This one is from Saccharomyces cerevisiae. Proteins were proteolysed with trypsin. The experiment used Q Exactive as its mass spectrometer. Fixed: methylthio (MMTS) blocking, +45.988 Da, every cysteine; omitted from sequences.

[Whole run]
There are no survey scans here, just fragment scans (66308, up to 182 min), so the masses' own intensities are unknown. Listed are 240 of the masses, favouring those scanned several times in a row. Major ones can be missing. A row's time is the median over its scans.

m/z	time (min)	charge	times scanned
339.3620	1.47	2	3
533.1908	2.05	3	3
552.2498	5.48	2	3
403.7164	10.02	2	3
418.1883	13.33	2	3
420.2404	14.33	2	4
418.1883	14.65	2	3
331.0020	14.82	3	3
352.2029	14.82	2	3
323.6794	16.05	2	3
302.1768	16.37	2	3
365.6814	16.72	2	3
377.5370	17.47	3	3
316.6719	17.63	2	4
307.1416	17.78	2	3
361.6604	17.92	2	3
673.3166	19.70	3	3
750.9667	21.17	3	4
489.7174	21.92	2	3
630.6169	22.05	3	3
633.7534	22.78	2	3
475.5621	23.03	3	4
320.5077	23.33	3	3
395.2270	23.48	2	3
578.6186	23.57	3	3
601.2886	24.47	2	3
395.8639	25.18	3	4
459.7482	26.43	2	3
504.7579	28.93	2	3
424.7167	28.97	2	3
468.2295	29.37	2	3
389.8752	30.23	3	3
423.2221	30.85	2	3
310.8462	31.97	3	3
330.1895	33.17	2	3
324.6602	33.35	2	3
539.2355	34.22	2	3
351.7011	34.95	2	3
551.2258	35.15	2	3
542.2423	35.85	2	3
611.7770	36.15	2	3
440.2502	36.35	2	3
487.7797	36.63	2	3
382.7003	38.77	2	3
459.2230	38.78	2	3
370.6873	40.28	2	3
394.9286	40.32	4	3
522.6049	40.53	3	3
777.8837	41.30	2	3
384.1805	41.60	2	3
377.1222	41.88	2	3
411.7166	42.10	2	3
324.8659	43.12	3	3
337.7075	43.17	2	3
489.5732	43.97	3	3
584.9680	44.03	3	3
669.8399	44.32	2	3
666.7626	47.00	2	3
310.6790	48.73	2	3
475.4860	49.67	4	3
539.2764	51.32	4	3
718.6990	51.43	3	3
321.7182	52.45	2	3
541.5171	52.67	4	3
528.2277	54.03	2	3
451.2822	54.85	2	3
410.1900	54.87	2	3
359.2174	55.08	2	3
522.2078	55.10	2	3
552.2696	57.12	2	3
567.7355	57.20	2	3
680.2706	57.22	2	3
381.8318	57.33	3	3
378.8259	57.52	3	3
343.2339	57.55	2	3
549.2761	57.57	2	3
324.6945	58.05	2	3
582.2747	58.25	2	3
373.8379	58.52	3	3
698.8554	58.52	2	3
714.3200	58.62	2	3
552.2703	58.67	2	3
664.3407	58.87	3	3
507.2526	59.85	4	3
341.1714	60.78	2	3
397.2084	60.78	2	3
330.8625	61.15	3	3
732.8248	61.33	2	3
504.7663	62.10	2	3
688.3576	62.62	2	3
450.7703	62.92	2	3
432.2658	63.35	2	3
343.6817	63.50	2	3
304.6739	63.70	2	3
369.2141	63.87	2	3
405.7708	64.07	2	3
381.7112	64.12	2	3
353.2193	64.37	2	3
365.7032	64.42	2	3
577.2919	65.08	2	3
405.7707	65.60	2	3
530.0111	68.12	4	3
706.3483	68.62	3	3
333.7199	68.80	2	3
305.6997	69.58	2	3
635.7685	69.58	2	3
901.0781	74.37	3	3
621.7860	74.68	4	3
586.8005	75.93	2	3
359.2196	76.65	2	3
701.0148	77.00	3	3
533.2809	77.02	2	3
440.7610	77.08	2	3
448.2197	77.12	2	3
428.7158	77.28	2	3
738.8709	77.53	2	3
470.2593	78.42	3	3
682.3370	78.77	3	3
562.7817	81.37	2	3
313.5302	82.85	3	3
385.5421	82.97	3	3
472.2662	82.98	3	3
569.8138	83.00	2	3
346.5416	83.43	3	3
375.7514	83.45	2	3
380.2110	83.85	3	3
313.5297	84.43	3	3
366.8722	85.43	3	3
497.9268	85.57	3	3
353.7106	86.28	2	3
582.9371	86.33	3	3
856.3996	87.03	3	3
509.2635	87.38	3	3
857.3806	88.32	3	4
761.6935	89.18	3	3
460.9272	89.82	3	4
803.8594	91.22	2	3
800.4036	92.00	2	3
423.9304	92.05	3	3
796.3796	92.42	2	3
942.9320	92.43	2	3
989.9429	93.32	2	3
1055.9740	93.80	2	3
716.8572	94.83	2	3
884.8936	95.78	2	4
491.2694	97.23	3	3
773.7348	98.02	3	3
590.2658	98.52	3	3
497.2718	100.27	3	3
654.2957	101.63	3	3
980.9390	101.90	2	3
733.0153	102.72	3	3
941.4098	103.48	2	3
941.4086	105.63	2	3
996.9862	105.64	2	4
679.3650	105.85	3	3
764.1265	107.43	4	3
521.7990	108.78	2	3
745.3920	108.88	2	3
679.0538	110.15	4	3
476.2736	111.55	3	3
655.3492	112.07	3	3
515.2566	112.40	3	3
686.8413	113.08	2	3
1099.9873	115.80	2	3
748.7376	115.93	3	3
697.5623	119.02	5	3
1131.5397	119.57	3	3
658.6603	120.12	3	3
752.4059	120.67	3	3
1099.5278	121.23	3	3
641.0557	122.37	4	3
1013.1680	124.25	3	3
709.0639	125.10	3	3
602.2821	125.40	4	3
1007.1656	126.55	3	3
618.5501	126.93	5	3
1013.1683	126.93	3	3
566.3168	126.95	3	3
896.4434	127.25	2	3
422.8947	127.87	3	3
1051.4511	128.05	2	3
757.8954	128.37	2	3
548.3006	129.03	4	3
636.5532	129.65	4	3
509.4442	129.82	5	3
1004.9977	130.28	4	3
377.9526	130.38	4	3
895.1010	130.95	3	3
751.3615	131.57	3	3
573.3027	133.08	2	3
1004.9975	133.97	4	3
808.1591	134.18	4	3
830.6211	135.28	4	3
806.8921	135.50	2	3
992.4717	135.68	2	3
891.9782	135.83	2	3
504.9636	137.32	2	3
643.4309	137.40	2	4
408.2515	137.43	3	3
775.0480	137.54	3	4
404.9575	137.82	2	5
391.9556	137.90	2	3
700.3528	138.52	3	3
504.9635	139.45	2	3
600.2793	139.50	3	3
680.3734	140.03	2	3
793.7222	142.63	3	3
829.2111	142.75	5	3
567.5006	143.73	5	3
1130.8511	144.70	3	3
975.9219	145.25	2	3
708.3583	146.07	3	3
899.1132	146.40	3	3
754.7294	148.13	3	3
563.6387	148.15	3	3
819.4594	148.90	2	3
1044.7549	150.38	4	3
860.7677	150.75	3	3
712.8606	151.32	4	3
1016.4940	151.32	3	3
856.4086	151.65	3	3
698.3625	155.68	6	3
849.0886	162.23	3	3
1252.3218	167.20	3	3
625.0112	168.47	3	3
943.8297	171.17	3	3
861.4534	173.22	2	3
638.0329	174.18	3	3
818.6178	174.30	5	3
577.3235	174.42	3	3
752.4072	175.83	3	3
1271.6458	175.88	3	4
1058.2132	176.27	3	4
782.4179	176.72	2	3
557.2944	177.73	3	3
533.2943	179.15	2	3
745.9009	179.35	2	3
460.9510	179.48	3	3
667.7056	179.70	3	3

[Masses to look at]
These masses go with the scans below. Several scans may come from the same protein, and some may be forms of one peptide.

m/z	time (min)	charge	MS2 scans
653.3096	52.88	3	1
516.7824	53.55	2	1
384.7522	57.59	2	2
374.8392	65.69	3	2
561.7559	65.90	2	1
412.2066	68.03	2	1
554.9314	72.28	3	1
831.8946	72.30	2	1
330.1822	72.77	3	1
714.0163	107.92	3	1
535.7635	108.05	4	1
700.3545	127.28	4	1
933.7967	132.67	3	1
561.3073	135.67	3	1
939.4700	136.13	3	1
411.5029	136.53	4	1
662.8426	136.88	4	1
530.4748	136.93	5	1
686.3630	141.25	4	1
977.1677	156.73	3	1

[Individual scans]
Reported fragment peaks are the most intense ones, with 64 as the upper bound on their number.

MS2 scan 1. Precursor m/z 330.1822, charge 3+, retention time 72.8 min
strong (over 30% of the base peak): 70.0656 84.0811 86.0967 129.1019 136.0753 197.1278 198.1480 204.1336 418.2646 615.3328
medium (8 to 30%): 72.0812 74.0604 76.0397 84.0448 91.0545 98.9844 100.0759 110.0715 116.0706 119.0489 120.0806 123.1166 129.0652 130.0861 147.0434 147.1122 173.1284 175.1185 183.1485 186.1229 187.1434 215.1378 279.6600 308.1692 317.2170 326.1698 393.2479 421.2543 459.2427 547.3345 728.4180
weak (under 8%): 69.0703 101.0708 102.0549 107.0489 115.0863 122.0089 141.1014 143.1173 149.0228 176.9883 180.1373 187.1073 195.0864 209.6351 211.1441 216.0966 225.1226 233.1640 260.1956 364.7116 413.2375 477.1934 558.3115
Proposed peptide: YPLGHFVR
Confidence: very high
Alternatives: none found
Annotation:
immonium P	70.07
immonium V	72.08
immonium L/I	86.10
immonium H	110.07
immonium F	120.08
immonium Y	136.08
y1	175.12
y4++	279.66
y5++	308.17
y6++	364.71
y7++	413.24
y3	421.25
y4	558.31
y5	615.33
y6	728.42

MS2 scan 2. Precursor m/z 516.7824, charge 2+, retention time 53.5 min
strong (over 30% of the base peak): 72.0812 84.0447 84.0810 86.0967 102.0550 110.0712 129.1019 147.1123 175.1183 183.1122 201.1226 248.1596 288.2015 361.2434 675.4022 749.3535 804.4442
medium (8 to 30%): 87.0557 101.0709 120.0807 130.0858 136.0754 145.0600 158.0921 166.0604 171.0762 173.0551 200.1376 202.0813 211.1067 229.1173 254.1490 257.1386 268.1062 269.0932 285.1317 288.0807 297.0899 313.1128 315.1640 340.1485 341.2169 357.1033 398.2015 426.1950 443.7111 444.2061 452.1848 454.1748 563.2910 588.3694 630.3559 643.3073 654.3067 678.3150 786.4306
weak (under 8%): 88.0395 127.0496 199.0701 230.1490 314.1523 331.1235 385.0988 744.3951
Proposed peptide: EVESNIITK
Confidence: very high
Alternatives: none found
Annotation:
immonium V	72.08
immonium E-H2O	84.04
immonium K-NH3	84.08
immonium L/I	86.10
immonium N	87.06
a1	102.06
y1-H2O	129.10
y1-NH3	130.09
y1	147.11
a2	201.12
b2-H2O	211.11
b2	229.12
y2-H2O	230.15
y2	248.16
ESN-H2O internal	313.11
SNI internal	315.16
ESN internal	331.12
b3-H2O	340.15
NII internal	341.22
y3	361.24
ESNI internal	444.21
y5	588.37
b6-H2O	654.31
y6	675.40
y7-H2O	786.43
y7	804.44

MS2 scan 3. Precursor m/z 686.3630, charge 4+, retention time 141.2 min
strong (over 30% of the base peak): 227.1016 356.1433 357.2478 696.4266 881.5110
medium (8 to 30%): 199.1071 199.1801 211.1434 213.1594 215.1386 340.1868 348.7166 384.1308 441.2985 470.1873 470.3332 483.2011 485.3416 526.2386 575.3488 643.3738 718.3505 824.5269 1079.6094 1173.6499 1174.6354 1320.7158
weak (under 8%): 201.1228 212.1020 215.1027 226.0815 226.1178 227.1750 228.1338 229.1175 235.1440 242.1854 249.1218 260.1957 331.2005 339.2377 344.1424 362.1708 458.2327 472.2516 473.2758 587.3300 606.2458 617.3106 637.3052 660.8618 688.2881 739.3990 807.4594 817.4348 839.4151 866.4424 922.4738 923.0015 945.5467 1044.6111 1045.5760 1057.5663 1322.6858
Proposed peptide: KLKVDFVDVEFPEEN(+0.98)AGQPEIPLK
Confidence: low
Alternatives: KLKVDFVDVEFPEENAGQPEIPLK isolated at M+1 - low
A deamidated peptide is hard to tell from a heavier isotope of the unmodified one.
Annotation, assuming the first:
PE-CO internal	199.11
VE-CO internal	201.12
IP internal	211.14
VD internal	215.10
QP internal	226.12
PE internal	227.10
VE internal	229.12
b2	242.19
y2	260.20
y3-H2O	339.24
PEI internal	340.19
DVE internal	344.14
y6++	348.72
PEE internal	356.14
y3	357.25
VDF internal	362.17
y4	470.33
b8++	473.28
b10++	587.33
b11++	660.86
y6	696.43
y7-NH3	807.46
y8	881.51
b8	945.55
b9	1044.61
b10	1173.65
b11	1320.72

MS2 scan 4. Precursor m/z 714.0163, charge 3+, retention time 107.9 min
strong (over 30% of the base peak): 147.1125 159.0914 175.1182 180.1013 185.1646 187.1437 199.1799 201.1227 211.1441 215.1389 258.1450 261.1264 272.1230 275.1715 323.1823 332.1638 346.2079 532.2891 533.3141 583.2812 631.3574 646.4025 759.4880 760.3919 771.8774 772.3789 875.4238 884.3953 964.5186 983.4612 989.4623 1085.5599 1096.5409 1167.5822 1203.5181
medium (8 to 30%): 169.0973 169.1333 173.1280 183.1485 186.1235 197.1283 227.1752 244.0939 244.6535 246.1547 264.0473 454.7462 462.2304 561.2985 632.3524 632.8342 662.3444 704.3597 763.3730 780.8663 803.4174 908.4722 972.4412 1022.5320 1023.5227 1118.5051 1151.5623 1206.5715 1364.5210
Proposed peptide: KGHPIIICNENDEVWAQK
Confidence: very high
Alternatives: none found
Annotation:
y1	147.11
immonium W	159.09
b2-NH3	169.10
PI-CO internal	183.15
b2	186.12
II-CO internal	199.18
PI internal	211.14
II internal	227.18
NE internal	244.09
y2-NH3	258.15
CN internal	264.05
y2	275.17
b3	323.18
y3	346.21
b8++	454.75
y4	532.29
b5	533.31
y5	631.36
b6	646.40
b7	759.49
y6	760.39
y7	875.42
b8	908.47
y8-NH3	972.44
y8	989.46
b9	1022.53
y9	1118.51
b10	1151.56
y11-NH3	1364.52

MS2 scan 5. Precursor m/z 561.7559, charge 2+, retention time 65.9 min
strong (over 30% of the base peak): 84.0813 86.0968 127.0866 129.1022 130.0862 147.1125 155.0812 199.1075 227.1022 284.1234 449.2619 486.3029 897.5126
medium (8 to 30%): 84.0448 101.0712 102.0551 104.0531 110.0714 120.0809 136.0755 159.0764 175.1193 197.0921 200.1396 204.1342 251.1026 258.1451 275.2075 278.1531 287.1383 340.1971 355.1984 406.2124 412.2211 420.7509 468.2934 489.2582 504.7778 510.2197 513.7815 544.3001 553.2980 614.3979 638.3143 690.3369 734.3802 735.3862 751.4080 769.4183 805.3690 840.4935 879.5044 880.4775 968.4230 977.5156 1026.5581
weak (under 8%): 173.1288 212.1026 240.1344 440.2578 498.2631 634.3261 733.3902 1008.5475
Proposed peptide: GPYDHFMQK
Confidence: very high
Alternatives: none found
Annotation:
immonium Q-NH3	84.04
immonium K-NH3	84.08
immonium Q	101.07
immonium M	104.05
immonium H	110.07
immonium F	120.08
a2	127.09
y1-H2O	129.10
y1-NH3	130.09
immonium Y	136.08
y1	147.11
b2	155.08
y2-NH3	258.15
y3	406.21
y5	690.34
y6	805.37
y7	968.42

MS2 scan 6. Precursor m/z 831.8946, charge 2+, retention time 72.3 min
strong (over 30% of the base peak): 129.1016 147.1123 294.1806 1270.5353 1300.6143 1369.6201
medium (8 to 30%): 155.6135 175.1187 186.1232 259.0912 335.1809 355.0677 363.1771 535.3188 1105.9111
Proposed peptide: GPAHSETMSTEAAVFK
Confidence: high
Alternatives: none found
Annotation:
y1-H2O	129.10
y1	147.11
y2	294.18
a4	335.18
b4	363.18
y5	535.32
b13	1270.54
y12	1300.61
b14	1369.62

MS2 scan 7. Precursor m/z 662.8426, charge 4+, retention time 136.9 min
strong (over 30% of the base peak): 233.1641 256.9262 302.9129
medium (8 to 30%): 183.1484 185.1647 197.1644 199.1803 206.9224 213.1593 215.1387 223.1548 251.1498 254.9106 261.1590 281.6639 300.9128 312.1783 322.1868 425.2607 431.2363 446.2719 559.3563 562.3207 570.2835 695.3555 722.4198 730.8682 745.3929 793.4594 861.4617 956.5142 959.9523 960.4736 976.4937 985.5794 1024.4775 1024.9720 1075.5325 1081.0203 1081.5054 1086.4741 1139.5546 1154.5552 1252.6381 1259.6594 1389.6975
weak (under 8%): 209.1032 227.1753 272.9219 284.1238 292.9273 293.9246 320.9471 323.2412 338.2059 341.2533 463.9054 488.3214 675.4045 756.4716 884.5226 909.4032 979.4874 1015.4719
Proposed peptide: KVLFLEDDDLAHIYDGELHIHR
Confidence: very high
Alternatives: none found
Annotation:
y4++	281.66
y2	312.18
LAH internal	322.19
b3-H2O	323.24
y5++	338.21
b3	341.25
y3	425.26
y7++	431.24
y11+++	463.91
b4	488.32
y4	562.32
y9++	570.28
y5	675.40
y11++	695.36
y12++	730.87
y7	861.46
y16++	959.95
y8	976.49
y17-H2O++	1015.47
y17++	1024.48
y17++ isotope	1024.97
b9	1075.53
y18++	1081.02
y9	1139.55
y19++	1154.56
y10	1252.64
b11	1259.66
y11	1389.70

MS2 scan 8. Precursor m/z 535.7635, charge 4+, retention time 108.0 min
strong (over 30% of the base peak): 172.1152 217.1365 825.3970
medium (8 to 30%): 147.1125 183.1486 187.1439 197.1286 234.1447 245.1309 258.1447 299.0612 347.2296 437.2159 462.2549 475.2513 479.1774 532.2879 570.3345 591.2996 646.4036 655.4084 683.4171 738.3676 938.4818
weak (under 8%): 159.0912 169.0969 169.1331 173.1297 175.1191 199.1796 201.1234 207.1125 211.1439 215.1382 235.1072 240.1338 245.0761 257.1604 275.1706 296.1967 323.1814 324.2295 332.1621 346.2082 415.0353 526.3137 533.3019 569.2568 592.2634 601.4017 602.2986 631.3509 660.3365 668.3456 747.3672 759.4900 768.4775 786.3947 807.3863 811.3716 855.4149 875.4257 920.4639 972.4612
The same neutral mass as scan 4, in a different charge state and at about the same time. Shared peaks include that scan's b6, b7, y1, y2, y3, y4, y5 and y7.
Proposed peptide: KGHPIIICNENDEVWAQK
Confidence: high
Alternatives: none found
Annotation:
y1	147.11
immonium W	159.09
b2-NH3	169.10
y2-H2O	257.16
y2-NH3	258.14
y2	275.17
b3	323.18
y3	346.21
y4	532.29
y5	631.35
b6	646.40
b7	759.49
y7	875.43

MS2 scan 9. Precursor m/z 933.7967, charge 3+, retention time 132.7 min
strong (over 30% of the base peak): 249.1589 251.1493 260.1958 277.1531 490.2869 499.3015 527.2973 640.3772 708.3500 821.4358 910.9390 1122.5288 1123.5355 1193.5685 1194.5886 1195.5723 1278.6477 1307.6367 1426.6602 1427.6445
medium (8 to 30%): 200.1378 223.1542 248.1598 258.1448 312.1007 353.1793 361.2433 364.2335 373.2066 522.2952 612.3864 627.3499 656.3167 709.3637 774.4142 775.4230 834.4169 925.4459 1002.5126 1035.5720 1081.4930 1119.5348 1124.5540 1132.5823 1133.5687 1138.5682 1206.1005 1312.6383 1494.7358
Proposed peptide: LYLHLYNTNLQN(+0.98)GHDLDFHELTK
Confidence: high
Alternatives: none found
Annotation:
y2	248.16
a2	249.16
b2	277.15
y3	361.24
LHL internal	364.23
y4	490.29
a4	499.30
b4	527.30
a5	612.39
y5	627.35
b5	640.38
y11++	656.32
y6	774.41
y14++	834.42
y8	1002.51
b9	1132.58
y12	1426.66

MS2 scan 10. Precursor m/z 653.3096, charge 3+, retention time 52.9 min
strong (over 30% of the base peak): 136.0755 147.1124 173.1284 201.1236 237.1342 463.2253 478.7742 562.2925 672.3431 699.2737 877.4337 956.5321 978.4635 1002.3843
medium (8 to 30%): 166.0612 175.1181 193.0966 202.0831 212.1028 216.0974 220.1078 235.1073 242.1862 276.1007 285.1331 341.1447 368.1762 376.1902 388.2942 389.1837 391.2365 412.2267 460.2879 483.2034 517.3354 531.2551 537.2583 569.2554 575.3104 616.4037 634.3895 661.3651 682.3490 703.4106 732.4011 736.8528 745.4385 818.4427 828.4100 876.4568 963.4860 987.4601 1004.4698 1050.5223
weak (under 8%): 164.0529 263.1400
Proposed peptide: VHMDSETSDPNEVEIKK
Confidence: very high
Alternatives: none found
Annotation:
y1	147.11
b2	237.13
PNE internal	341.14
b3	368.18
y3	388.29
y8++	478.77
b4	483.20
y4	517.34
PNEVE internal	569.26
y5	616.40
b6	699.27
y6	745.44
y8	956.53
b9	1002.38

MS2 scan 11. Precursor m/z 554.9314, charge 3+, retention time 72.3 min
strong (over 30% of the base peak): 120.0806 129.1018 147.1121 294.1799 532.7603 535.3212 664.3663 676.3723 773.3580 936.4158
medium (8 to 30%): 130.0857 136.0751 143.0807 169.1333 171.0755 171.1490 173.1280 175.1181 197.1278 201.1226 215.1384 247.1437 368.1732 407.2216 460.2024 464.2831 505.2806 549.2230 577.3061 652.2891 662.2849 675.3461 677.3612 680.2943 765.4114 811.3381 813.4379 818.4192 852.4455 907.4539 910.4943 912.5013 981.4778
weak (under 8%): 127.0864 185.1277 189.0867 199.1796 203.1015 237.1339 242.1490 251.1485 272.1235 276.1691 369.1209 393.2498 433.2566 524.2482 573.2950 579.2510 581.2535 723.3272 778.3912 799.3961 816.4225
Same neutral mass as scan 6, at another charge and at about the same time. Shared peaks include that scan's y1, y2 and y5.
Proposed peptide: GPAHSETMSTEAAVFK
Confidence: very high
Alternatives: none found
Annotation:
immonium F	120.08
a2	127.09
y1-H2O	129.10
y1-NH3	130.09
y1	147.11
y3++	197.13
AAV internal	242.15
EAA internal	272.12
y2-H2O	276.17
y2	294.18
y3	393.25
y4	464.28
y5	535.32
b6	579.25
b7-H2O	662.28
y6	664.37
b7	680.29
y7	765.41
b8	811.34
y8	852.45

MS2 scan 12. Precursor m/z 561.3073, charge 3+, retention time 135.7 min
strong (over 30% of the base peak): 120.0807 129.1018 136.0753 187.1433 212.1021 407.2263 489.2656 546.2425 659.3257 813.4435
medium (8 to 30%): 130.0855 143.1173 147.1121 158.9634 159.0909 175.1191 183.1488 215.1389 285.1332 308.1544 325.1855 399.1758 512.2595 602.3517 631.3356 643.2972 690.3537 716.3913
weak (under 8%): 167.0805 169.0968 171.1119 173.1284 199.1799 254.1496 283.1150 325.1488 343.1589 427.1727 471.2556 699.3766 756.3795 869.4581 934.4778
Proposed peptide: FHNFLPLPNLPSSAK
Confidence: very high
Alternatives: none found
Annotation:
immonium F	120.08
y1-H2O	129.10
y1-NH3	130.09
y1	147.11
PN internal	212.10
b2	285.13
LPN internal	325.19
PSSA internal	343.16
b3	399.18
y8++	407.23
y5-H2O	471.26
y5	489.27
HNFL internal	512.26
b4	546.24
y6	602.35
a5	631.34
b5	659.33
y7	716.39
b6	756.38
y8	813.44
b7	869.46

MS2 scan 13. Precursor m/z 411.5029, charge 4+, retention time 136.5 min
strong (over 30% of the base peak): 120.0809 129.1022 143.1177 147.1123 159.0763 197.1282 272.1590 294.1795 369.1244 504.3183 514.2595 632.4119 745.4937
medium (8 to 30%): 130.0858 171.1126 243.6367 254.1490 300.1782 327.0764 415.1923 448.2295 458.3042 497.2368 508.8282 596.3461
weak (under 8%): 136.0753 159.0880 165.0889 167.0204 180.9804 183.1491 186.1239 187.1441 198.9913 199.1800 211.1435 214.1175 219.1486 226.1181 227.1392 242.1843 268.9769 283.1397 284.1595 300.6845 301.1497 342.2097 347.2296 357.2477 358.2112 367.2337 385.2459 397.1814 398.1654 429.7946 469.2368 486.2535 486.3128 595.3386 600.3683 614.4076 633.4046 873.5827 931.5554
Proposed peptide: GDKNVITGLIKPLFK
Confidence: very high
Alternatives: none found
Annotation:
immonium F	120.08
y1-H2O	129.10
y1-NH3	130.09
GL-CO internal	143.12
y1	147.11
TG internal	159.08
GL internal	171.11
PL-CO internal	183.15
NV-CO internal	186.12
PL internal	211.14
NV internal	214.12
IK internal	242.18
ITG-H2O internal	254.15
ITG internal	272.16
b3-H2O	283.14
y2	294.18
b3	301.15
KNV internal	342.21
PLF internal	358.21
ITGL internal	385.25
b4-H2O	397.18
b4-NH3	398.17
b4	415.19
y7++	429.79
y8++	458.30
b5-NH3	497.24
y4	504.32
y9++	508.83
b5	514.26
y5	632.41
y6	745.49

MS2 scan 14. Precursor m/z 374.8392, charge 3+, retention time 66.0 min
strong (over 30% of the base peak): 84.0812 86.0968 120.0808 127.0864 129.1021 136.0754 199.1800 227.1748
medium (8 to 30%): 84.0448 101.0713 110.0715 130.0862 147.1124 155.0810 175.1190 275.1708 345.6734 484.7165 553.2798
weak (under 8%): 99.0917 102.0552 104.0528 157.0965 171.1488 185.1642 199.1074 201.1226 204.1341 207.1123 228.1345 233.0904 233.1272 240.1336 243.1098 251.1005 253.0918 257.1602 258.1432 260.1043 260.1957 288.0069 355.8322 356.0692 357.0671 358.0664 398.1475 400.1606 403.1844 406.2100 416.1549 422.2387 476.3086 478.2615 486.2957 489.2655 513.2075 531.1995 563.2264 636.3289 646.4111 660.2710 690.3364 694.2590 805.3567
Same neutral mass as scan 5, at another charge and at about the same time. The peaks in common include that scan's b2, y1, y3, y5 and y6.
Proposed peptide: GPYDHFMQK
Confidence: very high
Alternatives: none found
Annotation:
immonium Q-NH3	84.04
immonium K-NH3	84.08
immonium Q	101.07
immonium M	104.05
immonium H	110.07
immonium F	120.08
a2	127.09
y1-H2O	129.10
y1-NH3	130.09
immonium Y	136.08
y1	147.11
b2	155.08
y2-H2O	257.16
y2-NH3	258.14
y2	275.17
y5++	345.67
y8+++	355.83
DHF internal	400.16
y6++	403.18
y3	406.21
YDH internal	416.15
y7++	484.72
PYDH internal	513.21
DHFM internal	531.20
y4	553.28
YDHF internal	563.23
PYDHF internal	660.27
y5	690.34
y6	805.36

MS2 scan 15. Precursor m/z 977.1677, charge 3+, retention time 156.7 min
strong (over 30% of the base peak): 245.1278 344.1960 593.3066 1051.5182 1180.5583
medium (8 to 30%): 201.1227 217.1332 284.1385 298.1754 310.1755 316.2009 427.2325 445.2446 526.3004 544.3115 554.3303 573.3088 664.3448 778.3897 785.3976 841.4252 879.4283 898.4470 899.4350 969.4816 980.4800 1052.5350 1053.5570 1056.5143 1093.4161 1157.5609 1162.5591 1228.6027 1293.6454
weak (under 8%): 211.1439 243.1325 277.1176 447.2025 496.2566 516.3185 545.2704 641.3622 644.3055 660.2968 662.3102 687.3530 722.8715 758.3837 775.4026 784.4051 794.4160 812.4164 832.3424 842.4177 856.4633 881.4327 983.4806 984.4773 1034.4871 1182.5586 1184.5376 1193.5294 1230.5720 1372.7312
Proposed peptide: not identified

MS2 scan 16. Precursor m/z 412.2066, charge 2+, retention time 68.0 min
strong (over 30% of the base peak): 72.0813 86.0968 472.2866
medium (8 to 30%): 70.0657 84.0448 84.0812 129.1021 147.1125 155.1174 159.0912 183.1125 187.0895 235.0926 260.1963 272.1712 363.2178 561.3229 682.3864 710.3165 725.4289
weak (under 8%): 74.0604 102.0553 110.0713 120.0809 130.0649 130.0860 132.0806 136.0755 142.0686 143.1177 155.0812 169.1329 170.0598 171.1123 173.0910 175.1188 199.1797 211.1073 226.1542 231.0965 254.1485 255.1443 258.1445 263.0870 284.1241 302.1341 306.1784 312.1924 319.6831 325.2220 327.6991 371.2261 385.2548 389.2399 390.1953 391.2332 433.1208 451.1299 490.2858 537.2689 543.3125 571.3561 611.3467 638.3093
Proposed peptide: LCATELK
Confidence: very high
Alternatives: none found
Annotation:
immonium T	74.06
immonium E-H2O	84.04
immonium K-NH3	84.08
immonium L/I	86.10
immonium E	102.06
y1-H2O	129.10
y1-NH3	130.09
y1	147.11
a2	235.09
y2	260.20
b2	263.09
ATE-H2O internal	284.12
ATE internal	302.13
y3-H2O	371.23
y3	389.24
CATE internal	451.13
y4	490.29
y5-H2O	543.31
y5	561.32
y6	710.32

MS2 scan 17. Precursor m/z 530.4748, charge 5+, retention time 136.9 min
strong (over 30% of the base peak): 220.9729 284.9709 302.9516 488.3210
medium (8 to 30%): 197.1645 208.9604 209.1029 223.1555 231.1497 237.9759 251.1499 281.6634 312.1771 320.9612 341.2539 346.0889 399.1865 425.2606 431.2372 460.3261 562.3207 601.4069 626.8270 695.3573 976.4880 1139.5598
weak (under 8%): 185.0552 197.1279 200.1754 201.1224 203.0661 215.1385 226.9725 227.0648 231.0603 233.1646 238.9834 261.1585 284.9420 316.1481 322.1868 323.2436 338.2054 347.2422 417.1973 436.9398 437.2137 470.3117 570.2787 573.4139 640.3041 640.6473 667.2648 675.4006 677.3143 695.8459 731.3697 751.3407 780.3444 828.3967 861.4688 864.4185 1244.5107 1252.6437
Same neutral mass as scan 7, in a different charge state and at about the same time. Shared peaks include that scan's y5++, y7, y7++, y8, y9, y9++, y10 and y11++.
Proposed peptide: KVLFLEDDDLAHIYDGELHIHR
Confidence: very high
Alternatives: none found
Annotation:
a2	200.18
y4++	281.66
y2	312.18
LAH internal	322.19
b3-H2O	323.24
y5++	338.21
b3	341.25
DDD internal	346.09
y3	425.26
y7++	431.24
DLAH internal	437.21
a4	460.33
b4-H2O	470.31
b4	488.32
y4	562.32
y9++	570.28
a5	573.41
b5	601.41
y10++	626.83
y16+++	640.30
y5	675.40
y11++	695.36
y7	861.47
y8	976.49
y9	1139.56
y10	1252.64

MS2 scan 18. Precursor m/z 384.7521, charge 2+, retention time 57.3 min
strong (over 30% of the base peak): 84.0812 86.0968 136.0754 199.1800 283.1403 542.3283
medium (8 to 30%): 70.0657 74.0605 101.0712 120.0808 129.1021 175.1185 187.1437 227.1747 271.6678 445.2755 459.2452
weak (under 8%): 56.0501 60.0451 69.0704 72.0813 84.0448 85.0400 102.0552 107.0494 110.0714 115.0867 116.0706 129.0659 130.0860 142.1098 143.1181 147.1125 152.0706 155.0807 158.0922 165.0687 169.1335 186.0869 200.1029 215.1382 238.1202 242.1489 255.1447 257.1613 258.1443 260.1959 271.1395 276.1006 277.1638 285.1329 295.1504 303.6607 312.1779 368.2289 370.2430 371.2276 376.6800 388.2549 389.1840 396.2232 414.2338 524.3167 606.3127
Proposed peptide: LIPGQIK
Confidence: high
Alternatives: none found
Annotation:
immonium P	70.07
immonium Q-NH3	84.04
immonium K-NH3	84.08
immonium L/I	86.10
immonium Q	101.07
y1-H2O	129.10
y1-NH3	130.09
y1	147.11
PG internal	155.08
GQ-CO internal	158.09
GQ internal	186.09
a2	199.18
b2	227.17
QI internal	242.15
y2	260.20
y5++	271.67
PGQ internal	283.14
y3-H2O	370.24
y3-NH3	371.23
y3	388.25
IPGQ internal	396.22
y4	445.28
y5	542.33

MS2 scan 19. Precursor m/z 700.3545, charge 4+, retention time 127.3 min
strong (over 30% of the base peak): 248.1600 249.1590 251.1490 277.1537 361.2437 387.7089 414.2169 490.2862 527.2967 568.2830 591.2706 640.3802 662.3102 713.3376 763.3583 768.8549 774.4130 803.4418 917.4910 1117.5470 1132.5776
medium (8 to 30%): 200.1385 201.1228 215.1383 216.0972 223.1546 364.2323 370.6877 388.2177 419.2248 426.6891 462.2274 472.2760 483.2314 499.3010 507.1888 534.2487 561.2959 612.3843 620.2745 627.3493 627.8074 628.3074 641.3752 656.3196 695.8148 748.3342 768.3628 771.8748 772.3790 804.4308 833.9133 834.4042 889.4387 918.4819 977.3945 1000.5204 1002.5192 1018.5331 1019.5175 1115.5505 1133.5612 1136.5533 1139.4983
Against scan 9, the neutral mass is about 0.98 Da lighter. Shared peaks include scan 9's b9, y2, y3, y4, y5, y6, y8 and y11++. Moved by the same mass, divided by the ion's charge: scan 9's y14++ to 833.91.
Proposed peptide: LYLHLYNTNLQNGHDLDFHELTK
Confidence: very high
Alternatives: none found
Annotation:
LT internal	215.14
NT internal	216.10
LH-CO internal	223.15
y2	248.16
a2	249.16
LH internal	251.15
b2	277.15
y3	361.24
LHL internal	364.23
y6++	387.71
y4-H2O	472.28
y4	490.29
a4	499.30
b4	527.30
a5	612.38
y5	627.35
y10++	627.81
y10++ isotope	628.31
b5	640.38
y11++	656.32
y12++	713.34
y13-H2O++	768.36
y13-NH3++	768.85
y6	774.41
b6	803.44
y14++	833.91
y7	889.44
b7	917.49
b8-H2O	1000.52
y8	1002.52
b8	1018.53
b9-NH3	1115.55
y9	1117.55
b9	1132.58
y19++	1136.55

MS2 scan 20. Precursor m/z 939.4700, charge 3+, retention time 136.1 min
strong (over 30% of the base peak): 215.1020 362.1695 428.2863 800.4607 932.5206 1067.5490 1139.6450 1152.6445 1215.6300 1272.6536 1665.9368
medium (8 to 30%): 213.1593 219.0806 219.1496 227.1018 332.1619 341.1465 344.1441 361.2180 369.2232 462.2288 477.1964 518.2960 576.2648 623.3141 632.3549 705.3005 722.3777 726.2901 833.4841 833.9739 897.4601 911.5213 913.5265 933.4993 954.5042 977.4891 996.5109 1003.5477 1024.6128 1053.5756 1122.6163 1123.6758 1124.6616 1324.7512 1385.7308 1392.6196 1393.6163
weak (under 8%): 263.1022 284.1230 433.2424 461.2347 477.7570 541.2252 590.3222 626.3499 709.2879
Proposed peptide: VDFVDVEFPEENAGQPEIPLKSNNK isolated at M+1
Confidence: high
Alternatives: none found
Annotation:
b2	215.10
DVE internal	344.14
b3	362.17
a4	433.24
b4	461.23
y4	462.23
DFVD internal	477.20
PEENA internal	541.23
b5	576.26
y5	590.32
y7	800.46
y10-NH3	1122.62
y10	1139.65

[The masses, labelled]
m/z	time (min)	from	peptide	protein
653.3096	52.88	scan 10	VHMDSETSDPNEVEIKK	DIS3
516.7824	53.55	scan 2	EVESNIITK	DIS3
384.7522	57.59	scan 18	LIPGQIK	GFA1
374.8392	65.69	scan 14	GPYDHFMQK	GFA1
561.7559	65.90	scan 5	GPYDHFMQK	GFA1
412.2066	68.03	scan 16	LCATELK	GFA1
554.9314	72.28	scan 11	GPAHSETMSTEAAVFK	UTP22
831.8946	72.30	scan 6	GPAHSETMSTEAAVFK	UTP22
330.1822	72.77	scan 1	YPLGHFVR	DIS3
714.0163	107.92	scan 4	KGHPIIICNENDEVWAQK	GFA1
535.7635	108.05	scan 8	KGHPIIICNENDEVWAQK	GFA1
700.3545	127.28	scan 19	LYLHLYNTNLQNGHDLDFHELTK	GFA1
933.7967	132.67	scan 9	LYLHLYNTNLQN(+0.98)GHDLDFHELTK	GFA1
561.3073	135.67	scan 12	FHNFLPLPNLPSSAK	UTP22
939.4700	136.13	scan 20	VDFVDVEFPEENAGQPEIPLKSNNK isolated at M+1	GFA1
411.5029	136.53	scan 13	GDKNVITGLIKPLFK	UTP22
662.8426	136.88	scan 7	KVLFLEDDDLAHIYDGELHIHR	GFA1
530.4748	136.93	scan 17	KVLFLEDDDLAHIYDGELHIHR	GFA1
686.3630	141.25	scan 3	KLKVDFVDVEFPEEN(+0.98)AGQPEIPLK (uncertain)	GFA1
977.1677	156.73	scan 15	unassigned	-

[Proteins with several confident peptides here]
- Scans 1, 2 and 10: 3 peptides of Exosome complex exonuclease DIS3 (DIS3, Q08162). These scans cover residues 208-216, 462-469 and 703-719 of its 1001 residues.
- Scans 3, 4, 5, 7, 8, 9, 14, 16, 17, 18, 19 and 20: 8 peptides of Glutamine--fructose-6-phosphate aminotransferase [isomerizing] (GFA1, P14742). These scans cover residues 147-169, 210-237, 303-324, 350-358, 543-549, 561-567 and 645-662 of its 717 residues.
- Scans 6, 11, 12 and 13: 3 peptides of U3 small nucleolar RNA-associated protein 22 (UTP22, P53254). These scans cover residues 631-646, 704-718 and 1177-1191 of its 1237 residues.